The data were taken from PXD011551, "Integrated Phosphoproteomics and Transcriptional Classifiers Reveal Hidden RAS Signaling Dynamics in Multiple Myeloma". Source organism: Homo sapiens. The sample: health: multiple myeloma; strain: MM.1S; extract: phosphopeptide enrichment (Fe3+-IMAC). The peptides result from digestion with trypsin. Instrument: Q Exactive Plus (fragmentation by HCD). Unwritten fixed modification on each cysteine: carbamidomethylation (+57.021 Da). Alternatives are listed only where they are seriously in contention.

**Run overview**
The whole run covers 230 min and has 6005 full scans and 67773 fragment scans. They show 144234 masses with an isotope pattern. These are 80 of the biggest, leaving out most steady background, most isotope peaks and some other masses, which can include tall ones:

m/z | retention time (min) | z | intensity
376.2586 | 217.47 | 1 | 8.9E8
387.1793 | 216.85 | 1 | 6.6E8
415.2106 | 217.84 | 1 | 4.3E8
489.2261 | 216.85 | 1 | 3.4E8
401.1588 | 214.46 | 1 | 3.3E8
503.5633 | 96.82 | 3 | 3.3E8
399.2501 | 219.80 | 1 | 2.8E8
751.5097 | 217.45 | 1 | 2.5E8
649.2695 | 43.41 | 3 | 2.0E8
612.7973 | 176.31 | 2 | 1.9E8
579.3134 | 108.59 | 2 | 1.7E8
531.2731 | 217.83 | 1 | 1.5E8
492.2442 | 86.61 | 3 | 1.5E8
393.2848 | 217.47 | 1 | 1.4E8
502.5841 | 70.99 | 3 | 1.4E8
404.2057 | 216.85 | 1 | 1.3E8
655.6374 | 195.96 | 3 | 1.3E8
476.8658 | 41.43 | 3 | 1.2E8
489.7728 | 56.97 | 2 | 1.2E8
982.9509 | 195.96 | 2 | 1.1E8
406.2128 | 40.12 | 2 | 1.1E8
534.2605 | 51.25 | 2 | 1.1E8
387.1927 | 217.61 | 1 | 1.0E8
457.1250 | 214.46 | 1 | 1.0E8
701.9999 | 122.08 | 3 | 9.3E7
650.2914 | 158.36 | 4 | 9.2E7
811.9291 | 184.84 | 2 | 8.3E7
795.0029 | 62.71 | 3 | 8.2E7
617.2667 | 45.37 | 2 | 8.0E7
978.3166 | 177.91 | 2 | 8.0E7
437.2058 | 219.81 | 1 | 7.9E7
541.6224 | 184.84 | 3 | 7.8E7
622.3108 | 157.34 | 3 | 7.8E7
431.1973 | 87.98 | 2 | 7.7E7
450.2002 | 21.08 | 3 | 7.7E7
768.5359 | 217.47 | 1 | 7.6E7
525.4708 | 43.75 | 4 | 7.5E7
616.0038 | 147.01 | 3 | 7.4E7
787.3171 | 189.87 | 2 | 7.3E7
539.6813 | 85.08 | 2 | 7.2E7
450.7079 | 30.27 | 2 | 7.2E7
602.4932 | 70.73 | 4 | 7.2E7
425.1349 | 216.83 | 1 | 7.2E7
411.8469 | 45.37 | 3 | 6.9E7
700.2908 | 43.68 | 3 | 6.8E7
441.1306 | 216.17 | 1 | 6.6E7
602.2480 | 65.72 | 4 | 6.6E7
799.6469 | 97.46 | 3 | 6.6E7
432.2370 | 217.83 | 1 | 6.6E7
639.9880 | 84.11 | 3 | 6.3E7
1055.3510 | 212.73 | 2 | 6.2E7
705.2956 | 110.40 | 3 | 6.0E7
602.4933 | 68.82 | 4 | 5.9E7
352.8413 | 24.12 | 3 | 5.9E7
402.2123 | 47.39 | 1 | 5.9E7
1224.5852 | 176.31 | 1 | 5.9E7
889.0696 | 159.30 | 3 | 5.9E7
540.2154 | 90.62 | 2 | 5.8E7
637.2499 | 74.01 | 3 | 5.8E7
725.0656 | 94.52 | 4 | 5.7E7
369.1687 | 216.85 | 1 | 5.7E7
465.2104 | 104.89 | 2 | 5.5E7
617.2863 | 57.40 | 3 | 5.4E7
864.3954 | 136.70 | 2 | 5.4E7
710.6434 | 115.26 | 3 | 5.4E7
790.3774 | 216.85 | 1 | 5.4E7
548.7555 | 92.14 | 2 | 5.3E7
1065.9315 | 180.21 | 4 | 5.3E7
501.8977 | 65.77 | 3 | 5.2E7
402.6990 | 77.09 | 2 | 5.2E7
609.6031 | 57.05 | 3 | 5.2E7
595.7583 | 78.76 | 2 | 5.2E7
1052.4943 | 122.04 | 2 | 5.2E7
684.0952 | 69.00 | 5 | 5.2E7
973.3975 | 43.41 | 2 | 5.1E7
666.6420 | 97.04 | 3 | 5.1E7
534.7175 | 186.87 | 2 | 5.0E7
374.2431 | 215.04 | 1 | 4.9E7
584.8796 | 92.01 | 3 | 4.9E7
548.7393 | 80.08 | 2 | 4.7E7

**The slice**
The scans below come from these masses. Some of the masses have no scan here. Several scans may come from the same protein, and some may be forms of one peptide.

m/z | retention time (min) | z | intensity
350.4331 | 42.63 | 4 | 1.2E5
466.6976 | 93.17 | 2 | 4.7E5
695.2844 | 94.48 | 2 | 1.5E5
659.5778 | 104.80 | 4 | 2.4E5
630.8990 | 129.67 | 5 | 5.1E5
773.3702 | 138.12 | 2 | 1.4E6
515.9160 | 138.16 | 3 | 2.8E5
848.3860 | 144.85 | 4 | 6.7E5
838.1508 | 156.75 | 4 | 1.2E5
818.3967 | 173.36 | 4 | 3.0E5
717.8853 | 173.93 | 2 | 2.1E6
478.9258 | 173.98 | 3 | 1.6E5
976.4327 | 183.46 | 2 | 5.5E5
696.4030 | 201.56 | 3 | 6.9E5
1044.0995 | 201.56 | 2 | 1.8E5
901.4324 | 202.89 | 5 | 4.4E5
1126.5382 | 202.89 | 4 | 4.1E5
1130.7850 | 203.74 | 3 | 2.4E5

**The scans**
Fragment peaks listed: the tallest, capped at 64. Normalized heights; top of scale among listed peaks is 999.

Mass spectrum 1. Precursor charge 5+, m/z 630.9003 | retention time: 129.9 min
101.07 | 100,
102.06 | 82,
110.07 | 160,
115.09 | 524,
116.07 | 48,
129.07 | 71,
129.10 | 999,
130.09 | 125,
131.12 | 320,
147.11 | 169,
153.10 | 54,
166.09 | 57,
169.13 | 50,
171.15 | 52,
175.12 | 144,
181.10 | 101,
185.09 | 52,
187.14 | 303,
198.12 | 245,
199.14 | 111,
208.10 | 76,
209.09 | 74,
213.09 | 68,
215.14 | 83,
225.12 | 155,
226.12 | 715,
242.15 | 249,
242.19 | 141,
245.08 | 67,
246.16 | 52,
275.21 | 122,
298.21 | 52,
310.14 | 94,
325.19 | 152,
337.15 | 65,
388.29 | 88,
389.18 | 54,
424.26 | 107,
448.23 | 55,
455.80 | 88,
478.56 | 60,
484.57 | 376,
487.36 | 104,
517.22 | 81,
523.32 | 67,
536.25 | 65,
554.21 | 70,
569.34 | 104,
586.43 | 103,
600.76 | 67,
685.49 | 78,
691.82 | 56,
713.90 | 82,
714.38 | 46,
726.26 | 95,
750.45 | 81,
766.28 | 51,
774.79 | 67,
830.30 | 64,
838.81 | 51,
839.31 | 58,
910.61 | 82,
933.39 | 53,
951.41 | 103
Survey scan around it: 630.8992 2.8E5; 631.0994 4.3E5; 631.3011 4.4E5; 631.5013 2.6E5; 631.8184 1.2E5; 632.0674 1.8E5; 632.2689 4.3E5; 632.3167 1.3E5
Peaks accounted for: 147.11 y1 +K | 275.21 y2 +K | 388.29 y3 +L | 487.36 y4 +V | 586.43 y5 +V | 685.49 y6 +V | 910.61 y8 +PQ | 455.80 y8²⁺ | 242.15 b2 +IQ | 129.10 y1-H2O | 130.09 y1-NH3 | 225.12 b2-NH3 | 101.07 Imm-Q | 102.06 Imm-E | 110.07 Imm-H
ID: IQPQPPDEDGDHS(+79.97)DKEDEQPQVVVLKK
Probability: 90%
Runners-up: none found
Source protein: Uncharacterized protein KIAA1143 (KIAA1143, Q96AT1)

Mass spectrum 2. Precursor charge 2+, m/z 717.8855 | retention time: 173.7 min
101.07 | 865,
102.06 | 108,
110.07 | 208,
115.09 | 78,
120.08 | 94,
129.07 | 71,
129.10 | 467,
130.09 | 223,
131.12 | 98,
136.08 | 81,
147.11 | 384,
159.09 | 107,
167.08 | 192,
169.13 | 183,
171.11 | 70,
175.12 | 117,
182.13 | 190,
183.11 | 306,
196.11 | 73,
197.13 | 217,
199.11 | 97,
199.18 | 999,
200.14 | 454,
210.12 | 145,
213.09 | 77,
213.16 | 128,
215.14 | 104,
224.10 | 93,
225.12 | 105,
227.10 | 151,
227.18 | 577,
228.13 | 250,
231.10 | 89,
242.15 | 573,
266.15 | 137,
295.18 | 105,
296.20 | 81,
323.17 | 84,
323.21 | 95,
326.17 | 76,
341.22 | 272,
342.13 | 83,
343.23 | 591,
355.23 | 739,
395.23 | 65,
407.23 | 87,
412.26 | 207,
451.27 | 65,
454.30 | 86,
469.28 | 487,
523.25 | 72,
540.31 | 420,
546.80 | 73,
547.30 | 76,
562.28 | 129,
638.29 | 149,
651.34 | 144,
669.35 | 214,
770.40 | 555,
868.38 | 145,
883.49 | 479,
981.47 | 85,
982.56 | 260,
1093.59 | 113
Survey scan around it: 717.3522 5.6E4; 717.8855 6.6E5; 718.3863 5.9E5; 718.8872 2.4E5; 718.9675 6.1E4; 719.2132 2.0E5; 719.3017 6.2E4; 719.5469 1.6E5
Peaks accounted for: 147.11 y1 +K | 343.23 y3 +PV | 638.29 y6 +AGS(+79.97) | 868.38 y8 +TE | 981.47 y9 +L | 227.18 b2 +IL | 355.23 b3 +Q | 454.30 b4 +V | 129.10 y1-H2O | 130.09 y1-NH3 | 412.26 y4-H3PO4 | 469.28 y5-H3PO4 | 540.31 y6-H3PO4 | 669.35 y7-H3PO4 | 770.40 y8-H3PO4 | 883.49 y9-H3PO4 | 982.56 y10-H3PO4 | 199.18 a2 | 129.07 internal AG | 169.13 internal PV-CO | 197.13 internal PV | 200.14 internal QV-CO | 213.09 internal TE-H2O | 213.16 internal VL | 215.14 internal LT | 228.13 internal QV | 231.10 internal TE | 242.15 internal LQ | 341.22 internal LQV | 101.07 Imm-Q | 102.06 Imm-E
ID: ILQVLTEAGS(+79.97)PVK
Probability: 99%
Runners-up: none found
Source protein: Z-DNA-binding protein 1 (ZBP1, Q9H171)

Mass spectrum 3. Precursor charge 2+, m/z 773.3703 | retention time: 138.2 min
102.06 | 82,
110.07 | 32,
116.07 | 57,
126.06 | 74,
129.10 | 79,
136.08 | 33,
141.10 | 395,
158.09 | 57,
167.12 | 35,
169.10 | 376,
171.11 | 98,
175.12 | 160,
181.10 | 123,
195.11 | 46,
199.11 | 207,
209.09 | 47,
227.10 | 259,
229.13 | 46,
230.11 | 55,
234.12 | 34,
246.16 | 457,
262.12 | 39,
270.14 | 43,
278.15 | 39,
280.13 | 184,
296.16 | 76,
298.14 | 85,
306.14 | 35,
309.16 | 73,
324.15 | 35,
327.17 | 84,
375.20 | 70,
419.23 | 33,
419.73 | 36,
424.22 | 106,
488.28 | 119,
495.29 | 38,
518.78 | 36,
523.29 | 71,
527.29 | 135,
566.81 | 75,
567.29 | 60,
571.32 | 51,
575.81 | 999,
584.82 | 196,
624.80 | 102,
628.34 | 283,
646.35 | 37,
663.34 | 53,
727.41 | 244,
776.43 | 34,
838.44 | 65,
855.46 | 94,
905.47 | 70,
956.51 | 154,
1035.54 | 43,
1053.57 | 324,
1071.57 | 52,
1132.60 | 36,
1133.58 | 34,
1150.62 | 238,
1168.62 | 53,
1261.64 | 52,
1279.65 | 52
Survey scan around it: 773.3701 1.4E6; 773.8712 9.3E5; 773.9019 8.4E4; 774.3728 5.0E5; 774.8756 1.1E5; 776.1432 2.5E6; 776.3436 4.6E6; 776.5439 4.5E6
Peaks accounted for: 175.12 y1 +R | 246.16 y2 +A | 375.20 y3 +E | 488.28 y4 +L | 624.80 y11²⁺ | 169.10 b2 +AP | 298.14 b3 +E | 158.09 y1-NH3 | 229.13 y2-NH3 | 571.32 y5-H3PO4 | 628.34 y6-H3PO4 | 727.41 y7-H3PO4 | 855.46 y8-H3PO4 | 956.51 y9-H3PO4 | 1053.57 y10-H3PO4 | 527.29 y10-H3PO4²⁺ | 1150.62 y11-H3PO4 | 575.81 y11-H3PO4²⁺ | 280.13 b3-H2O | 141.10 a2 | 270.14 a3 | 167.12 internal PP-CO | 171.11 internal PT-CO | 181.10 internal PT-H2O | 195.11 internal PP | 199.11 internal PT | 209.09 internal PE-H2O | 227.10 internal PE | 230.11 internal TQ | 278.15 internal PPT-H2O | 296.16 internal PPT | 306.14 internal PEP-H2O | 309.16 internal PTQ-H2O | 324.15 internal PEP | 327.17 internal PTQ | 424.22 internal PPTQ | 523.29 internal PPTQV | 102.06 Imm-E
ID: APEPPTQVGT(+79.97)LEAR
Probability: 99%
Runners-up: none found
Source protein: Transmembrane protein C16orf54 (C16orf54, Q6UWD8)

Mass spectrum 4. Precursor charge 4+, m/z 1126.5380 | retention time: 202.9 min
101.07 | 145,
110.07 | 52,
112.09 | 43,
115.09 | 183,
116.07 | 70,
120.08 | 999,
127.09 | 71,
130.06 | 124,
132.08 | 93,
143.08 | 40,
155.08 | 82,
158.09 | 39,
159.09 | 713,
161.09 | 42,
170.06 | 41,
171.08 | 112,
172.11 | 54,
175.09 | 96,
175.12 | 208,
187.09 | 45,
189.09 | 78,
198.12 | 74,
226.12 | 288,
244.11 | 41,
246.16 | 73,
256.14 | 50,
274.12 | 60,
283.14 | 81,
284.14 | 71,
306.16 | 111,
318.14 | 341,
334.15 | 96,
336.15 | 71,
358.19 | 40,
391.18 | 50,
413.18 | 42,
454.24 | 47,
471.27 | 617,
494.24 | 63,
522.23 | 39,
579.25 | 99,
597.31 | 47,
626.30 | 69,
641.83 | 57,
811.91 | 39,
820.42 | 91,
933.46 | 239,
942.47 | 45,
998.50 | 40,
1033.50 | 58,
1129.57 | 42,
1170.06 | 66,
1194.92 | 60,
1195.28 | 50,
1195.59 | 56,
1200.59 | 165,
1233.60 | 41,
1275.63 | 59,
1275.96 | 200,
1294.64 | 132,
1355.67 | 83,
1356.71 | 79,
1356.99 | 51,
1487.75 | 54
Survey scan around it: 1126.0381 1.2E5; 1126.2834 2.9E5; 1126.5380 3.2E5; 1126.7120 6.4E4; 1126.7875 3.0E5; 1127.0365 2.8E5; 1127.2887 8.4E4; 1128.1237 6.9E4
Peaks accounted for: 175.12 y1 +R | 246.16 y2 +A | 471.27 y4 +PQ | 189.09 b2 +ST | 336.15 b3 +F | 522.23 b4 +W | 579.25 b5 +G | 158.09 y1-NH3 | 454.24 y4-NH3 | 597.31 y6-H3PO4 | 1129.57 y11-H3PO4 | 1355.67 y13-H3PO4 | 820.42 y15-H3PO4²⁺ | 933.46 y17-H3PO4²⁺ | 1033.50 y19-H3PO4²⁺ | 1170.06 y21-H3PO4²⁺ | 1487.75 y28-H3PO4²⁺ | 171.08 b2-H2O | 318.14 b3-H2O | 161.09 a2 | 494.24 a4 | 127.09 internal GP-CO | 155.08 internal GP | 198.12 internal PQ-CO | 226.12 internal PQ | 244.11 internal WG | 256.14 internal PW-CO | 274.12 internal SW | 283.14 internal GPQ | 284.14 internal PW | 306.16 internal FW-CO | 334.15 internal FW | 391.18 internal FWG | 413.18 internal PWE | 626.30 internal PWEGR | 101.07 Imm-Q | 112.09 Imm-R-NH3 | 120.08 Imm-F | 159.09 Imm-W
ID: STFWGPQPWEGRPPATGLVSWAEPEQRPEASVQFGS(+79.97)PQAR selected as M+2
Probability: 85%
Runners-up: none found
Source protein: Transmembrane protein C16orf54 (C16orf54, Q6UWD8)

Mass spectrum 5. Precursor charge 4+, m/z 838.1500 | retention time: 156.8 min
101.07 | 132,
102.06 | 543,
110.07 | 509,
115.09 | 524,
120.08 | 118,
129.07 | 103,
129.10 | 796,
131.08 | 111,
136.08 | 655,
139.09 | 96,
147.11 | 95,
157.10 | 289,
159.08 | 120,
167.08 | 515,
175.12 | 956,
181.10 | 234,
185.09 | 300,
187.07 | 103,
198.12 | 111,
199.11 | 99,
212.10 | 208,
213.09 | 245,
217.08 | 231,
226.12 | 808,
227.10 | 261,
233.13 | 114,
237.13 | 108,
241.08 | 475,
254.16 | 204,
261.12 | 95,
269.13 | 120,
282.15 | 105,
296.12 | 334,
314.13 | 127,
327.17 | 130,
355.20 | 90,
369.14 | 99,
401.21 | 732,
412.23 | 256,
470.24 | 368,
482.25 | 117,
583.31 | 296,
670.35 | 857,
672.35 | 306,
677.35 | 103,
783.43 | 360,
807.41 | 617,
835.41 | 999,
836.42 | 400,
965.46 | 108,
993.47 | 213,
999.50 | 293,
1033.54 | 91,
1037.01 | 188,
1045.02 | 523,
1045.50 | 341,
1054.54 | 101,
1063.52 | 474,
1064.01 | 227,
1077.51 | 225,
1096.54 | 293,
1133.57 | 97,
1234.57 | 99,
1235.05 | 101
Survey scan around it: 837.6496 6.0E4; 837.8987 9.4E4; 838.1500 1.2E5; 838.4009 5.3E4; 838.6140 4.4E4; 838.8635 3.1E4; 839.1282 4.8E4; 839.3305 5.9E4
Peaks accounted for: 175.12 y1 +R | 401.21 y3 +PE | 159.08 b2 +AS | 412.23 b4 +PR | 672.35 b6 +PY | 835.41 b7 +Y | 1077.51 b19²⁺ | 470.24 y4-H3PO4 | 583.31 y5-H3PO4 | 670.35 y6-H3PO4 | 783.43 y7-H3PO4 | 1045.02 y19-H3PO4²⁺ | 131.08 a2 | 807.41 a7 | 282.15 internal PPS | 296.12 internal EPS-H2O | 314.13 internal EPS | 327.17 internal PQT | 482.25 internal PNNR | 101.07 Imm-Q | 102.06 Imm-E | 136.08 Imm-Y
ID: ASPRPYYPQTPNNRPPSTEPSEISLS(+79.97)PER selected as M+2
Probability: 90%
Runners-up: none found
Source protein: Nuclear receptor coactivator 6 (NCOA6, Q14686)

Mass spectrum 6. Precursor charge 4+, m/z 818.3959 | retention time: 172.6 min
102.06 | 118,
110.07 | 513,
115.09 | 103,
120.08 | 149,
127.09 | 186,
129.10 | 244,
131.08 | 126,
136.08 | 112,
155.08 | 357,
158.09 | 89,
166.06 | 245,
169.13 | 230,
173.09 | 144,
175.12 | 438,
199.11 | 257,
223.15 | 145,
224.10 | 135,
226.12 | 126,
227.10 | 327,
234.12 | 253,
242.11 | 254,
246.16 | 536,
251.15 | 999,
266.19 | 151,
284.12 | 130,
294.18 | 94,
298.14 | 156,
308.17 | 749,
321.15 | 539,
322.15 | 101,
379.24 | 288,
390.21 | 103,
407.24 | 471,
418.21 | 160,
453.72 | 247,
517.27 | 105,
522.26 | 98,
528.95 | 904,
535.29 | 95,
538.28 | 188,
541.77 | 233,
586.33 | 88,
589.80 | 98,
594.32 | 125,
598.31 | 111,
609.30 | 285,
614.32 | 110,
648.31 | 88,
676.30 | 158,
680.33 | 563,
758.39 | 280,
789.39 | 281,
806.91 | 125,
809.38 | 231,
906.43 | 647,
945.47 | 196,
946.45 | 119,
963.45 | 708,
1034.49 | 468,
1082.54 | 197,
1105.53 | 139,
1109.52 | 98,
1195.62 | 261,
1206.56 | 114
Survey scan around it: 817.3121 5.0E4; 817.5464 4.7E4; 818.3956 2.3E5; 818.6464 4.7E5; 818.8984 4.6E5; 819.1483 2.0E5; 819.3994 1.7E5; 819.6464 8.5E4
Peaks accounted for: 175.12 y1 +R | 246.16 y2 +A | 522.26 y4 +FE | 609.30 y5 +S | 680.33 y6 +A | 809.38 y7 +E | 906.43 y8 +P | 453.72 y8²⁺ | 963.45 y9 +G | 1034.49 y10 +A | 1105.53 y11 +A | 1206.56 y12 +T | 251.15 b2 +LH | 308.17 b3 +G | 407.24 b4 +V | 945.47 b10 | 1082.54 b11 +H | 541.77 b11²⁺ | 1195.62 b12 +I | 598.31 b12²⁺ | 158.09 y1-NH3 | 758.39 b16-H3PO4²⁺ | 806.91 b17-H3PO4²⁺ | 223.15 a2 | 379.24 a4 | 127.09 internal GP-CO | 155.08 internal GP | 173.09 internal AT | 199.11 internal PE-CO | 226.12 internal GPA | 227.10 internal PE | 284.12 internal EGP | 294.18 internal PPV | 298.14 internal PEA | 102.06 Imm-E | 110.07 Imm-H | 120.08 Imm-F
ID: LHGVPSEGPAHIPPGS(+79.97)PPVSATAAGPEASFEAR
Probability: 98%
Runners-up: none found
Source protein: Z-DNA-binding protein 1 (ZBP1, Q9H171)

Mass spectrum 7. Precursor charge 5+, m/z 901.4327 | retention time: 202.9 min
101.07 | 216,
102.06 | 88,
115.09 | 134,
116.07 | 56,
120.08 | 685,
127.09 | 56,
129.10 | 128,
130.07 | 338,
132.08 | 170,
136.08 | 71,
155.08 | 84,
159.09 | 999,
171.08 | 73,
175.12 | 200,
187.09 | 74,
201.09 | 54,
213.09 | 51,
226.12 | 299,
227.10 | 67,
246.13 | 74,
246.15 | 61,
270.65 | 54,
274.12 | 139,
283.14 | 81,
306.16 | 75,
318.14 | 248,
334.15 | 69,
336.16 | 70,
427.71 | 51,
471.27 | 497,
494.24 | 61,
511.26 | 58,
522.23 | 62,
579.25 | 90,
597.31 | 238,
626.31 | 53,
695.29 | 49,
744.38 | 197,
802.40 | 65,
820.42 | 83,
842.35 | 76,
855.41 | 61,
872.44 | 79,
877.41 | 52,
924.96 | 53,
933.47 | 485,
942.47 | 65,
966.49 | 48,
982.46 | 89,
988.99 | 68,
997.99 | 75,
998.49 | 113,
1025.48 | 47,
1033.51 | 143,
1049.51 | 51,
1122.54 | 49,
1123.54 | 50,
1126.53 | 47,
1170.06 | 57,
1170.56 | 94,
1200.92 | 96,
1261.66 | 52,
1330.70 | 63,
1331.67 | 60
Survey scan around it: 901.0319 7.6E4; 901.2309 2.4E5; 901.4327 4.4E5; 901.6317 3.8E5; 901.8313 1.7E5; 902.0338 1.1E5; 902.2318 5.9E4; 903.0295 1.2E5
Peaks accounted for: 175.12 y1 +R | 246.15 y2 +A | 471.27 y4 +PQ | 695.29 y6 +GS(+79.97) | 842.35 y7 +F | 982.46 y17²⁺ | 1200.92 y32³⁺ | 336.16 b3 +STF | 522.23 b4 +W | 579.25 b5 +G | 270.65 y5-H3PO4²⁺ | 597.31 y6-H3PO4 | 744.38 y7-H3PO4 | 872.44 y8-H3PO4 | 820.42 y15-H3PO4²⁺ | 933.47 y17-H3PO4²⁺ | 997.99 y18-H3PO4²⁺ | 1033.51 y19-H3PO4²⁺ | 1126.53 y20-H3PO4²⁺ | 1170.06 y21-H3PO4²⁺ | 171.08 b2-H2O | 318.14 b3-H2O | 494.24 a4 | 127.09 internal GP-CO | 155.08 internal GP | 201.09 internal AE | 226.12 internal PQ | 227.10 internal EP | 246.13 internal SW-CO | 274.12 internal SW | 283.14 internal GPQ | 306.16 internal FW-CO | 334.15 internal FW | 511.26 internal PEQR | 626.31 internal PWEGR | 101.07 Imm-Q | 102.06 Imm-E | 120.08 Imm-F | 159.09 Imm-W | 998.49 y18-H3PO4²⁺+i | 1170.56 y21-H3PO4²⁺+i
ID: STFWGPQPWEGRPPATGLVSWAEPEQRPEASVQFGS(+79.97)PQAR selected as M+2
Probability: 90%
Runners-up: none found
Source protein: Transmembrane protein C16orf54 (C16orf54, Q6UWD8)

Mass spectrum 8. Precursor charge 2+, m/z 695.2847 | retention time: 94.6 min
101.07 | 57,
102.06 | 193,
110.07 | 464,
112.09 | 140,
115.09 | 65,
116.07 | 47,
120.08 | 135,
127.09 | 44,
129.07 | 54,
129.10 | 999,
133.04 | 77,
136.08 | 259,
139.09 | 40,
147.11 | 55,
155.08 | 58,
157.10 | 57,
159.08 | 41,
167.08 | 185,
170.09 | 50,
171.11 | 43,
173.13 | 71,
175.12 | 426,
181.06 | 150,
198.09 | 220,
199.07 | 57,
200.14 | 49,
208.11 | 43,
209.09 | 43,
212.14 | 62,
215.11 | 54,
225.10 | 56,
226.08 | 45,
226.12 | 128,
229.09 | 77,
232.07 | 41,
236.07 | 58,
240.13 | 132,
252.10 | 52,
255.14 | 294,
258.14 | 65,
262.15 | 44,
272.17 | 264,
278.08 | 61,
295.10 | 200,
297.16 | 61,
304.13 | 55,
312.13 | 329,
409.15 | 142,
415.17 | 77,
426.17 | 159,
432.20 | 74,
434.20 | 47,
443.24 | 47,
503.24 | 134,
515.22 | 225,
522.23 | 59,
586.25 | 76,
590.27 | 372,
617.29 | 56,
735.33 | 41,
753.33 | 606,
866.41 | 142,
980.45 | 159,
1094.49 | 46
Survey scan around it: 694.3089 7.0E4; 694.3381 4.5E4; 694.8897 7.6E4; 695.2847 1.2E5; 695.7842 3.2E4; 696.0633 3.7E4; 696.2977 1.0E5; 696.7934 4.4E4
Peaks accounted for: 175.12 y1 +R | 272.17 y2 +P | 432.20 y3 +C | 503.24 y4 +A | 590.27 y5 +S | 753.33 y6 +Y | 866.41 y7 +I | 980.45 y8 +N | 1094.49 y9 +N | 255.14 y2-NH3 | 415.17 y3-NH3 | 735.33 y6-H2O | 198.09 b2-H3PO4 | 312.13 b3-H3PO4 | 426.17 b4-H3PO4 | 159.08 internal SA | 229.09 internal NN | 232.07 internal AC | 101.07 Imm-Q | 112.09 Imm-R-NH3 | 133.04 Imm-C(cam) | 136.08 Imm-Y
ID: S(+79.97)QNNIYSACPR
Probability: 99%
Runners-up: none found
Source protein: Immunoglobulin mu Fc receptor (FCMR, O60667)

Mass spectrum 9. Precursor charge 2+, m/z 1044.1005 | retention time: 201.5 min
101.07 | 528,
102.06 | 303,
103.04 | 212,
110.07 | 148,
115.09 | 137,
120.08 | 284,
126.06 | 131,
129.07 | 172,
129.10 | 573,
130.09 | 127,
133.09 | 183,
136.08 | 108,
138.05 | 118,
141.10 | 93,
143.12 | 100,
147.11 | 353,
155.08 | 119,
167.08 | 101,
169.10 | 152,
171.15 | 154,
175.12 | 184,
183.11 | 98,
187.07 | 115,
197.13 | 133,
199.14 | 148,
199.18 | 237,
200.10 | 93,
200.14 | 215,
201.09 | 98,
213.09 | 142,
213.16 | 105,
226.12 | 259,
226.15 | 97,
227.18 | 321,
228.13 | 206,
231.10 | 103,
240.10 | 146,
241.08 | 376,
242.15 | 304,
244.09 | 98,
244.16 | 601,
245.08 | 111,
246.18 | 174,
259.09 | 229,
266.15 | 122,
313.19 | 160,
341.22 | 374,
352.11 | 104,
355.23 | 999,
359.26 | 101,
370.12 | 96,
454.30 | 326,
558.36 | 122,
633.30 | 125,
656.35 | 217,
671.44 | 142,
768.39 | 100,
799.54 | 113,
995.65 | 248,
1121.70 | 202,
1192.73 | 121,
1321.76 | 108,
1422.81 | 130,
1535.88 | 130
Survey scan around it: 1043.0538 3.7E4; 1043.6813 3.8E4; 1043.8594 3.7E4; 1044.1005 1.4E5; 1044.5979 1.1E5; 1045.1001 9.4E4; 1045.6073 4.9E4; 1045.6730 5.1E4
Against scan 2, this peptide measures about 652.43 Da heavier. The peaks in common include that scan's b2, b3, b4 and y1. Shifted by that mass: scan 2's y3 to 995.65 (y9 here).
Peaks accounted for: 147.11 y1 +K | 246.18 y2 +V | 359.26 y3 +L | 558.36 y5 +AQ | 671.44 y6 +L | 799.54 y7 +K | 995.65 y9 +PV | 227.18 b2 +IL | 355.23 b3 +Q | 454.30 b4 +V | 129.10 y1-H2O | 130.09 y1-NH3 | 1121.70 y11-H3PO4 | 199.18 a2 | 313.19 internal LAQ | 341.22 internal LQV | 101.07 Imm-Q | 102.06 Imm-E
ID: ILQVLTEAGS(+79.97)PVKLAQLVK
Probability: 99%
Runners-up: none found
Source protein: Z-DNA-binding protein 1 (ZBP1, Q9H171)

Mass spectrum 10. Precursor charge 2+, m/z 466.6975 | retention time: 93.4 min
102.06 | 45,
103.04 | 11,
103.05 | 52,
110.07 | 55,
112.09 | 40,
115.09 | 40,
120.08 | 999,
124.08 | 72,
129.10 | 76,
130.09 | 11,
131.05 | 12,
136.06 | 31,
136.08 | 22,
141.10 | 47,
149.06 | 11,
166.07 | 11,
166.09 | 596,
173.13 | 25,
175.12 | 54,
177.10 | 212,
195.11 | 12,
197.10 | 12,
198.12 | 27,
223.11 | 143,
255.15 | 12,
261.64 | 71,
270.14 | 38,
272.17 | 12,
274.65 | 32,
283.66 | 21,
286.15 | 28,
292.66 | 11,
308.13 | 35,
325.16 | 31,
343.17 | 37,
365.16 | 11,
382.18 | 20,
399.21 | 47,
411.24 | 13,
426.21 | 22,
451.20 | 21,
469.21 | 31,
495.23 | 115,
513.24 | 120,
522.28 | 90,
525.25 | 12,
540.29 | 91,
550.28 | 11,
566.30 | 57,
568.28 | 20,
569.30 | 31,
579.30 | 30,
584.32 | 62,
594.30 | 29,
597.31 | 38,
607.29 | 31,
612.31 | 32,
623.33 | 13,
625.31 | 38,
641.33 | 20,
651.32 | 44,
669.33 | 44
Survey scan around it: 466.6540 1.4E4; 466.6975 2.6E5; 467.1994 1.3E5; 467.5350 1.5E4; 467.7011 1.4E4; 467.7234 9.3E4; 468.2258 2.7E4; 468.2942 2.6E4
Peaks accounted for: 166.09 y1 +F | 223.11 y2 +G | 343.17 b3 +EGR | 365.16 y6-NH3²⁺ | 325.16 b3-H2O | 426.21 b4-H2O | 513.24 b5-H3PO4 | 612.31 b6-H3PO4 | 669.33 b7-H3PO4 | 102.06 a1 | 112.09 Imm-R-NH3 | 120.08 Imm-F
ID: EGRTS(+79.97)VGF
Probability: 55%
Runners-up: EGRT(+79.97)SVGF, probability 45%
Source protein: Transmembrane protein C16orf54 (C16orf54, Q6UWD8)

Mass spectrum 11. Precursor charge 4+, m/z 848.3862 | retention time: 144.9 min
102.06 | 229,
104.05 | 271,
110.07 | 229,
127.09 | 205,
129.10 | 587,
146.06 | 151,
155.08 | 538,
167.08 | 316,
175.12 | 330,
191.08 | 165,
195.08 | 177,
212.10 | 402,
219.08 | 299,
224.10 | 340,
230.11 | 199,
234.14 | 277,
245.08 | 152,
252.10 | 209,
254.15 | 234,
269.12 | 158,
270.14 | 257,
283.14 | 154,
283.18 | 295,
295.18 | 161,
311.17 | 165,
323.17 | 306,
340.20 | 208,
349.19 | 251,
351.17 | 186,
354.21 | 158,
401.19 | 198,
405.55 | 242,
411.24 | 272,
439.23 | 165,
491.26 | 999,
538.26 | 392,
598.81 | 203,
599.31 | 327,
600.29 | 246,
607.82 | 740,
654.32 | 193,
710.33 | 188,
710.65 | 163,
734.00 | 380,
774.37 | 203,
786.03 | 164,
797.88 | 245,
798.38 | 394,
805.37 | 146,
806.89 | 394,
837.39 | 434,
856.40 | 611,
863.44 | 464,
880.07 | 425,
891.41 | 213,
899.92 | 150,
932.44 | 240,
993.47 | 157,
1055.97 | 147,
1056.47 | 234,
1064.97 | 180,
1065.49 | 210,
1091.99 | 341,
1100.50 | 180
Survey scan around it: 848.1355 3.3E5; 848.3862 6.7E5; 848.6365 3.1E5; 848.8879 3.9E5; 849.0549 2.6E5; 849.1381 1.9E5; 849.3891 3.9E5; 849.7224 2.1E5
Peaks accounted for: 175.12 y1 +R | 491.26 y4 +TQS | 774.37 y7 +PAD | 607.82 y11²⁺ | 405.55 y11³⁺ | 806.89 y15²⁺ | 538.26 y15³⁺ | 899.92 y17²⁺ +GE | 600.29 y17³⁺ | 1064.97 y21²⁺ | 710.33 y21³⁺ | 1100.50 y22²⁺ +A | 734.00 y22³⁺ | 786.03 y24³⁺ +GV | 837.39 y26³⁺ +PG | 856.40 y27³⁺ +G | 880.07 y28³⁺ +A | 219.08 b2 +MS | 598.81 y11-H2O²⁺ | 599.31 y11-NH3²⁺ | 797.88 y15-H2O²⁺ | 798.38 y15-NH3²⁺ | 891.41 y17-NH3²⁺ | 1055.97 y21-H2O²⁺ | 1056.47 y21-NH3²⁺ | 1091.99 y22-NH3²⁺ | 401.19 b4-H3PO4 | 654.32 b7-H3PO4 | 993.47 b12-H3PO4 | 191.08 a2 | 127.09 internal PG-CO | 155.08 internal PG | 212.10 internal GPG | 230.11 internal TQ | 245.08 internal ED | 254.15 internal PGV | 269.12 internal GPGG | 283.14 internal AGPG | 311.17 internal PGGV | 439.23 internal PGGVAG | 102.06 Imm-E | 104.05 Imm-M
ID: MSIS(+79.97)PGVAGPGGVAGSGEGEPGEDAGRRPADTQSR selected as M+1
Probability: 90%
Runners-up: none found
Source protein: Z-DNA-binding protein 1 (ZBP1, Q9H171)

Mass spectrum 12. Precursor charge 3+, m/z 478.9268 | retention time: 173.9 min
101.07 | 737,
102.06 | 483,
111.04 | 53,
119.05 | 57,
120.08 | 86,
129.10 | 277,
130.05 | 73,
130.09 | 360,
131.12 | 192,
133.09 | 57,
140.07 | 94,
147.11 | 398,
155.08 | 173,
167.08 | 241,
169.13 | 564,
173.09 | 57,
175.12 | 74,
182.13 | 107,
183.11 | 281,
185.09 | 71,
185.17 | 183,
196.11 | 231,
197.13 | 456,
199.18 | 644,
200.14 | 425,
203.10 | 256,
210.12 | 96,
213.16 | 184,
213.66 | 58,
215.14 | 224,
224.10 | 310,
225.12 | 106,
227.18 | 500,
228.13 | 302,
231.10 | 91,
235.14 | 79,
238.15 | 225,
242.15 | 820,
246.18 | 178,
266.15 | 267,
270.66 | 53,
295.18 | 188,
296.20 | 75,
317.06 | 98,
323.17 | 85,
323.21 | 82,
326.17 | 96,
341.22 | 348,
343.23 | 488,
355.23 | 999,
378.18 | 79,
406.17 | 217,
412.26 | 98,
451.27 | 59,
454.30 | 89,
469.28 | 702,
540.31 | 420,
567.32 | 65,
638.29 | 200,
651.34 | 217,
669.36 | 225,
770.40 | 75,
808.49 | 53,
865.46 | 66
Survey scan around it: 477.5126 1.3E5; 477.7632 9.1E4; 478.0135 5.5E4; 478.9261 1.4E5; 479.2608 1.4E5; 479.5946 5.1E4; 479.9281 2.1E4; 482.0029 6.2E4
Same neutral mass as scan 2, at another charge and at about the same time. Recurring here: scan 2's b2, b3, b4, y1, y3 and y6.
Peaks accounted for: 147.11 y1 +K | 246.18 y2 +V | 343.23 y3 +P | 638.29 y6 +AGS(+79.97) | 227.18 b2 +IL | 355.23 b3 +Q | 454.30 b4 +V | 129.10 y1-H2O | 130.09 y1-NH3 | 412.26 y4-H3PO4 | 469.28 y5-H3PO4 | 235.14 y5-H3PO4²⁺ | 540.31 y6-H3PO4 | 270.66 y6-H3PO4²⁺ | 669.36 y7-H3PO4 | 770.40 y8-H3PO4 | 199.18 a2 | 341.22 internal LQV | 101.07 Imm-Q | 102.06 Imm-E
ID: ILQVLTEAGS(+79.97)PVK
Probability: 99%
Runners-up: none found
Source protein: Z-DNA-binding protein 1 (ZBP1, Q9H171)

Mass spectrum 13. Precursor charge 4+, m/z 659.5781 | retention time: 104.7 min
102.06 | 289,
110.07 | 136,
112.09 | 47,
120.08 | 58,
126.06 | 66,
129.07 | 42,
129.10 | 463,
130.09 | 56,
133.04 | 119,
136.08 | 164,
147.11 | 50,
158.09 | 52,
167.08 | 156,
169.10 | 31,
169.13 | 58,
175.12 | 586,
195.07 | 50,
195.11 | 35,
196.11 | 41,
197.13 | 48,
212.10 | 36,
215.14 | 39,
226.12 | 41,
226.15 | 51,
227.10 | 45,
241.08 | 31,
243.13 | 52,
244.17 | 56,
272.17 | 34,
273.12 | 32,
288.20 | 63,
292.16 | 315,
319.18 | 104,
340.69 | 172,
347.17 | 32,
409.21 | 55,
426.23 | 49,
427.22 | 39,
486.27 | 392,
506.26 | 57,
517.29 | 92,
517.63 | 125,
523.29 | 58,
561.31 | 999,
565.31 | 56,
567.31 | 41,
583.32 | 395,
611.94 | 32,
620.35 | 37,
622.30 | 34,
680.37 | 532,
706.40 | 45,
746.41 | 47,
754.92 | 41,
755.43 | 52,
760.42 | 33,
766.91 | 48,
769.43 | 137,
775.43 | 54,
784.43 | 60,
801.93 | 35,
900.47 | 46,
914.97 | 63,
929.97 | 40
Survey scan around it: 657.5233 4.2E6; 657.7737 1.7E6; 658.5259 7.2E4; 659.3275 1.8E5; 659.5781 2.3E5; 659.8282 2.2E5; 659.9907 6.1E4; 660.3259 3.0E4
Peaks accounted for: 175.12 y1 +R | 195.11 y3²⁺ +VD | 486.27 y4 +P | 583.32 y5 +P | 292.16 y5²⁺ | 680.37 y6 +P | 340.69 y6²⁺ | 158.09 y1-NH3 | 273.12 y2-NH3 | 565.31 y5-H2O | 784.43 b15-H3PO4²⁺ | 409.21 internal PPVD | 506.26 internal PPPVD | 102.06 Imm-E | 112.09 Imm-R-NH3 | 133.04 Imm-C(cam)
ID: SS(+79.97)PKTPPRRPVPVADCEPPPVDR selected as M+1
Probability: 40%
Runners-up: S(+79.97)SPKTPPRRPVPVADCEPPPVDR selected as M+1, probability 25%; SSPKT(+79.97)PPRRPVPVADCEPPPVDR selected as M+1, probability 20%
Source protein: GRB2-associated-binding protein 1 (GAB1, Q13480)

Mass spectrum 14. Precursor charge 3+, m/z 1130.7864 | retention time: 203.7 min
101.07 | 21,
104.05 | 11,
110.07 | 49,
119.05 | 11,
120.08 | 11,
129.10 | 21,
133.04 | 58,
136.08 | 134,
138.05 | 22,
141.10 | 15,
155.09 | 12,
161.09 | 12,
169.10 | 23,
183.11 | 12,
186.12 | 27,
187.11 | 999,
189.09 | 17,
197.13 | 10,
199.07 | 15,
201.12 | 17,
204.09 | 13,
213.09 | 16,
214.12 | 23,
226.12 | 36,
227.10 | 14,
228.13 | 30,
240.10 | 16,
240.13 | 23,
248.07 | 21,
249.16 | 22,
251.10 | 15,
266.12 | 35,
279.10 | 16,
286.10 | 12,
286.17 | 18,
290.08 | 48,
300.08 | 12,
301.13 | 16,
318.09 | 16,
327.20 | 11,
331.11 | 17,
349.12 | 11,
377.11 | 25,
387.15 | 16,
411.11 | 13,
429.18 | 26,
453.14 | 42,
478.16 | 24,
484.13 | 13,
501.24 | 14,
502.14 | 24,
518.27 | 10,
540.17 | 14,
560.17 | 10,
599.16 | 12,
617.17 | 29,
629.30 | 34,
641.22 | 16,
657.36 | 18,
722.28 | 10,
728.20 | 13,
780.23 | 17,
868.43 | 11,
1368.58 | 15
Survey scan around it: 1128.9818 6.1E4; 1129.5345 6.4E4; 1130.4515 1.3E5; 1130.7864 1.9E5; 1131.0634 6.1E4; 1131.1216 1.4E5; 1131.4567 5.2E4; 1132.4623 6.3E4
Peaks accounted for: 187.11 y2 +PA | 286.17 y3 +V | 189.09 b2 +TS | 349.12 b3 +C | 478.16 b4 +E | 641.22 b5 +Y | 1368.58 b11 | 169.10 y2-H2O | 331.11 b3-H2O | 722.28 b6-H2O | 161.09 a2 | 183.11 internal SL-H2O | 186.12 internal NV-CO | 197.13 internal VP | 201.12 internal SL | 214.12 internal NV | 226.12 internal QP | 228.13 internal IN | 240.13 internal PAA | 248.07 internal SC | 251.10 internal DY-CO | 266.12 internal HQ | 279.10 internal DY | 290.08 internal CE | 300.08 internal DSD-H2O | 301.13 internal YH | 318.09 internal DSD | 327.20 internal INV | 377.11 internal SCE | 429.18 internal YHQ | 453.14 internal CEY | 501.24 internal SLYH | 540.17 internal SCEY | 101.07 Imm-Q | 104.05 Imm-M | 110.07 Imm-H | 133.04 Imm-C(cam) | 136.08 Imm-Y
ID: TSCEYVSLYHQPAAMMEDSDS(+79.97)DDYINVPA selected as M+2
Probability: 40%
Runners-up: TSCEYVSLYHQPAAMMEDS(+79.97)DSDDYINVPA selected as M+2, probability 35%; TSCEYVSLYHQPAAMMEDSDSDDY(+79.97)INVPA selected as M+2, probability 10%
Source protein: Immunoglobulin mu Fc receptor (FCMR, O60667)

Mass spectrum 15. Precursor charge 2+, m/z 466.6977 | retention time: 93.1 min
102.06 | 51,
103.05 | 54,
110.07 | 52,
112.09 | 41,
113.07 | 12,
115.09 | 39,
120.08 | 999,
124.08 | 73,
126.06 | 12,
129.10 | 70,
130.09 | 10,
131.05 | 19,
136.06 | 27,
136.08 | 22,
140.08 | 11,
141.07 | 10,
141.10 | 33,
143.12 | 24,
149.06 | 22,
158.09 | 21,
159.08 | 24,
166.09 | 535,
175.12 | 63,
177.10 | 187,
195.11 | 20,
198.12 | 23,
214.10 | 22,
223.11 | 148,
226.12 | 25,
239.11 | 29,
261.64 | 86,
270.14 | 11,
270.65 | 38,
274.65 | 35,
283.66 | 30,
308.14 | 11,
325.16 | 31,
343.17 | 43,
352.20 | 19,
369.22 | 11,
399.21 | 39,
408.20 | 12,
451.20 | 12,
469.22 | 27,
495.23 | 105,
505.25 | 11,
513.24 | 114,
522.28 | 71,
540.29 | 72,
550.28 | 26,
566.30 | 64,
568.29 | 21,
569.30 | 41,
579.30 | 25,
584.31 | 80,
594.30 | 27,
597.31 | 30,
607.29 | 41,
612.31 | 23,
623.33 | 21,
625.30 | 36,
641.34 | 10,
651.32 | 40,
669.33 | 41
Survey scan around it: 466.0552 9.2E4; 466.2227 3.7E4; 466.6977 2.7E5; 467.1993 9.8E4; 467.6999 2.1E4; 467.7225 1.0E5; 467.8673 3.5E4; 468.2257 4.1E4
Peaks accounted for: 166.09 y1 +F | 223.11 y2 +G | 343.17 b3 +EGR | 325.16 b3-H2O | 214.10 b4-NH3²⁺ | 513.24 b5-H3PO4 | 612.31 b6-H3PO4 | 669.33 b7-H3PO4 | 102.06 a1 | 159.08 a2 | 112.09 Imm-R-NH3 | 120.08 Imm-F
ID: EGRTS(+79.97)VGF
Probability: 65%
Runners-up: EGRT(+79.97)SVGF, probability 35%
Source protein: Transmembrane protein C16orf54 (C16orf54, Q6UWD8)

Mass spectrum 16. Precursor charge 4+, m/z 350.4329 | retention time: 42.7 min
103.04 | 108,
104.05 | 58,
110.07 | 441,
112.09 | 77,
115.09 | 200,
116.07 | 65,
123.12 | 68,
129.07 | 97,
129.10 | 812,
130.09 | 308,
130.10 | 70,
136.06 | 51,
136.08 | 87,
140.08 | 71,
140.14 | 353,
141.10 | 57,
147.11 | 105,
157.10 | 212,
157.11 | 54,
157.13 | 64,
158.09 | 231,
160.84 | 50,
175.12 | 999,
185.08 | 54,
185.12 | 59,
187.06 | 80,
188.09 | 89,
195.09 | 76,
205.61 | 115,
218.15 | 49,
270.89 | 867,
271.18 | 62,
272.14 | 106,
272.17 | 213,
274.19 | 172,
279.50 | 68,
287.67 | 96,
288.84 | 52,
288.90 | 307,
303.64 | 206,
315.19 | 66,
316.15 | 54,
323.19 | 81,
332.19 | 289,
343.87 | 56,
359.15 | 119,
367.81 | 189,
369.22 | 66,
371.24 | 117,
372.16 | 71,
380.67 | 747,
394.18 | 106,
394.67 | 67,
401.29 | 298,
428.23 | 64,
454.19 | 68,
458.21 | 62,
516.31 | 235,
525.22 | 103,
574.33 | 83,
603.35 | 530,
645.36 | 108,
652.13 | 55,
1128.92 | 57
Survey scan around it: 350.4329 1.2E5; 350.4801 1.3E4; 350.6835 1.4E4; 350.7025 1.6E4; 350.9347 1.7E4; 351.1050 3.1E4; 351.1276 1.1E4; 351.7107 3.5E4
Peaks accounted for: no ion series assigned
ID: not identified

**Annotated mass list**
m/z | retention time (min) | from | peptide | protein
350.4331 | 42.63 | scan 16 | unknown | -
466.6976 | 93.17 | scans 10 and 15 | EGRTS(+79.97)VGF (site uncertain) | C16orf54
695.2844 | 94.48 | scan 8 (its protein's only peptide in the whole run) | S(+79.97)QNNIYSACPR | FCMR (rests on one peptide)
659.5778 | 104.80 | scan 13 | SS(+79.97)PKTPPRRPVPVADCEPPPVDR selected as M+1 (site uncertain) | GAB1
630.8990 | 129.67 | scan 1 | IQPQPPDEDGDHS(+79.97)DKEDEQPQVVVLKK | KIAA1143
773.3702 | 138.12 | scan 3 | APEPPTQVGT(+79.97)LEAR | C16orf54
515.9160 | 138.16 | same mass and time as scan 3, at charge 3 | APEPPTQVGT(+79.97)LEAR | C16orf54
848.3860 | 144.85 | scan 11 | MSIS(+79.97)PGVAGPGGVAGSGEGEPGEDAGRRPADTQSR selected as M+1 | ZBP1
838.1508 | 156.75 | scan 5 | ASPRPYYPQTPNNRPPSTEPSEISLS(+79.97)PER selected as M+2 | NCOA6
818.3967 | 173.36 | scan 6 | LHGVPSEGPAHIPPGS(+79.97)PPVSATAAGPEASFEAR | ZBP1
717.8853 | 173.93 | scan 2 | ILQVLTEAGS(+79.97)PVK | ZBP1
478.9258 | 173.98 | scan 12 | ILQVLTEAGS(+79.97)PVK | ZBP1
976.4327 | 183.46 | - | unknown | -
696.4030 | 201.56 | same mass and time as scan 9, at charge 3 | ILQVLTEAGS(+79.97)PVKLAQLVK | ZBP1
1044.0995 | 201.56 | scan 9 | ILQVLTEAGS(+79.97)PVKLAQLVK | ZBP1
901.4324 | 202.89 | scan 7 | STFWGPQPWEGRPPATGLVSWAEPEQRPEASVQFGS(+79.97)PQAR selected as M+2 | C16orf54
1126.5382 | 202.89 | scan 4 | STFWGPQPWEGRPPATGLVSWAEPEQRPEASVQFGS(+79.97)PQAR selected as M+2 | C16orf54
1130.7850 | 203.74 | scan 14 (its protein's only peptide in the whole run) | TSCEYVSLYHQPAAMMEDSDS(+79.97)DDYINVPA selected as M+2 (site uncertain) | FCMR (rests on one peptide)

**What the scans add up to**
- Scans 2, 6, 9, 11 and 12: 4 peptides of Z-DNA-binding protein 1 (ZBP1, Q9H171). These scans cover residues 18-36, 274-306 and 340-374 of its 429 residues.
- Scans 3, 4, 7, 10 and 15: 3 peptides of Transmembrane protein C16orf54 (C16orf54, Q6UWD8). These scans cover residues 107-120, 149-188 and 217-224 of its 224 residues.
- Scans 8 and 14: 2 peptides of Immunoglobulin mu Fc receptor (FCMR, O60667). These scans cover residues 310-320 and 362-390 of its 390 residues.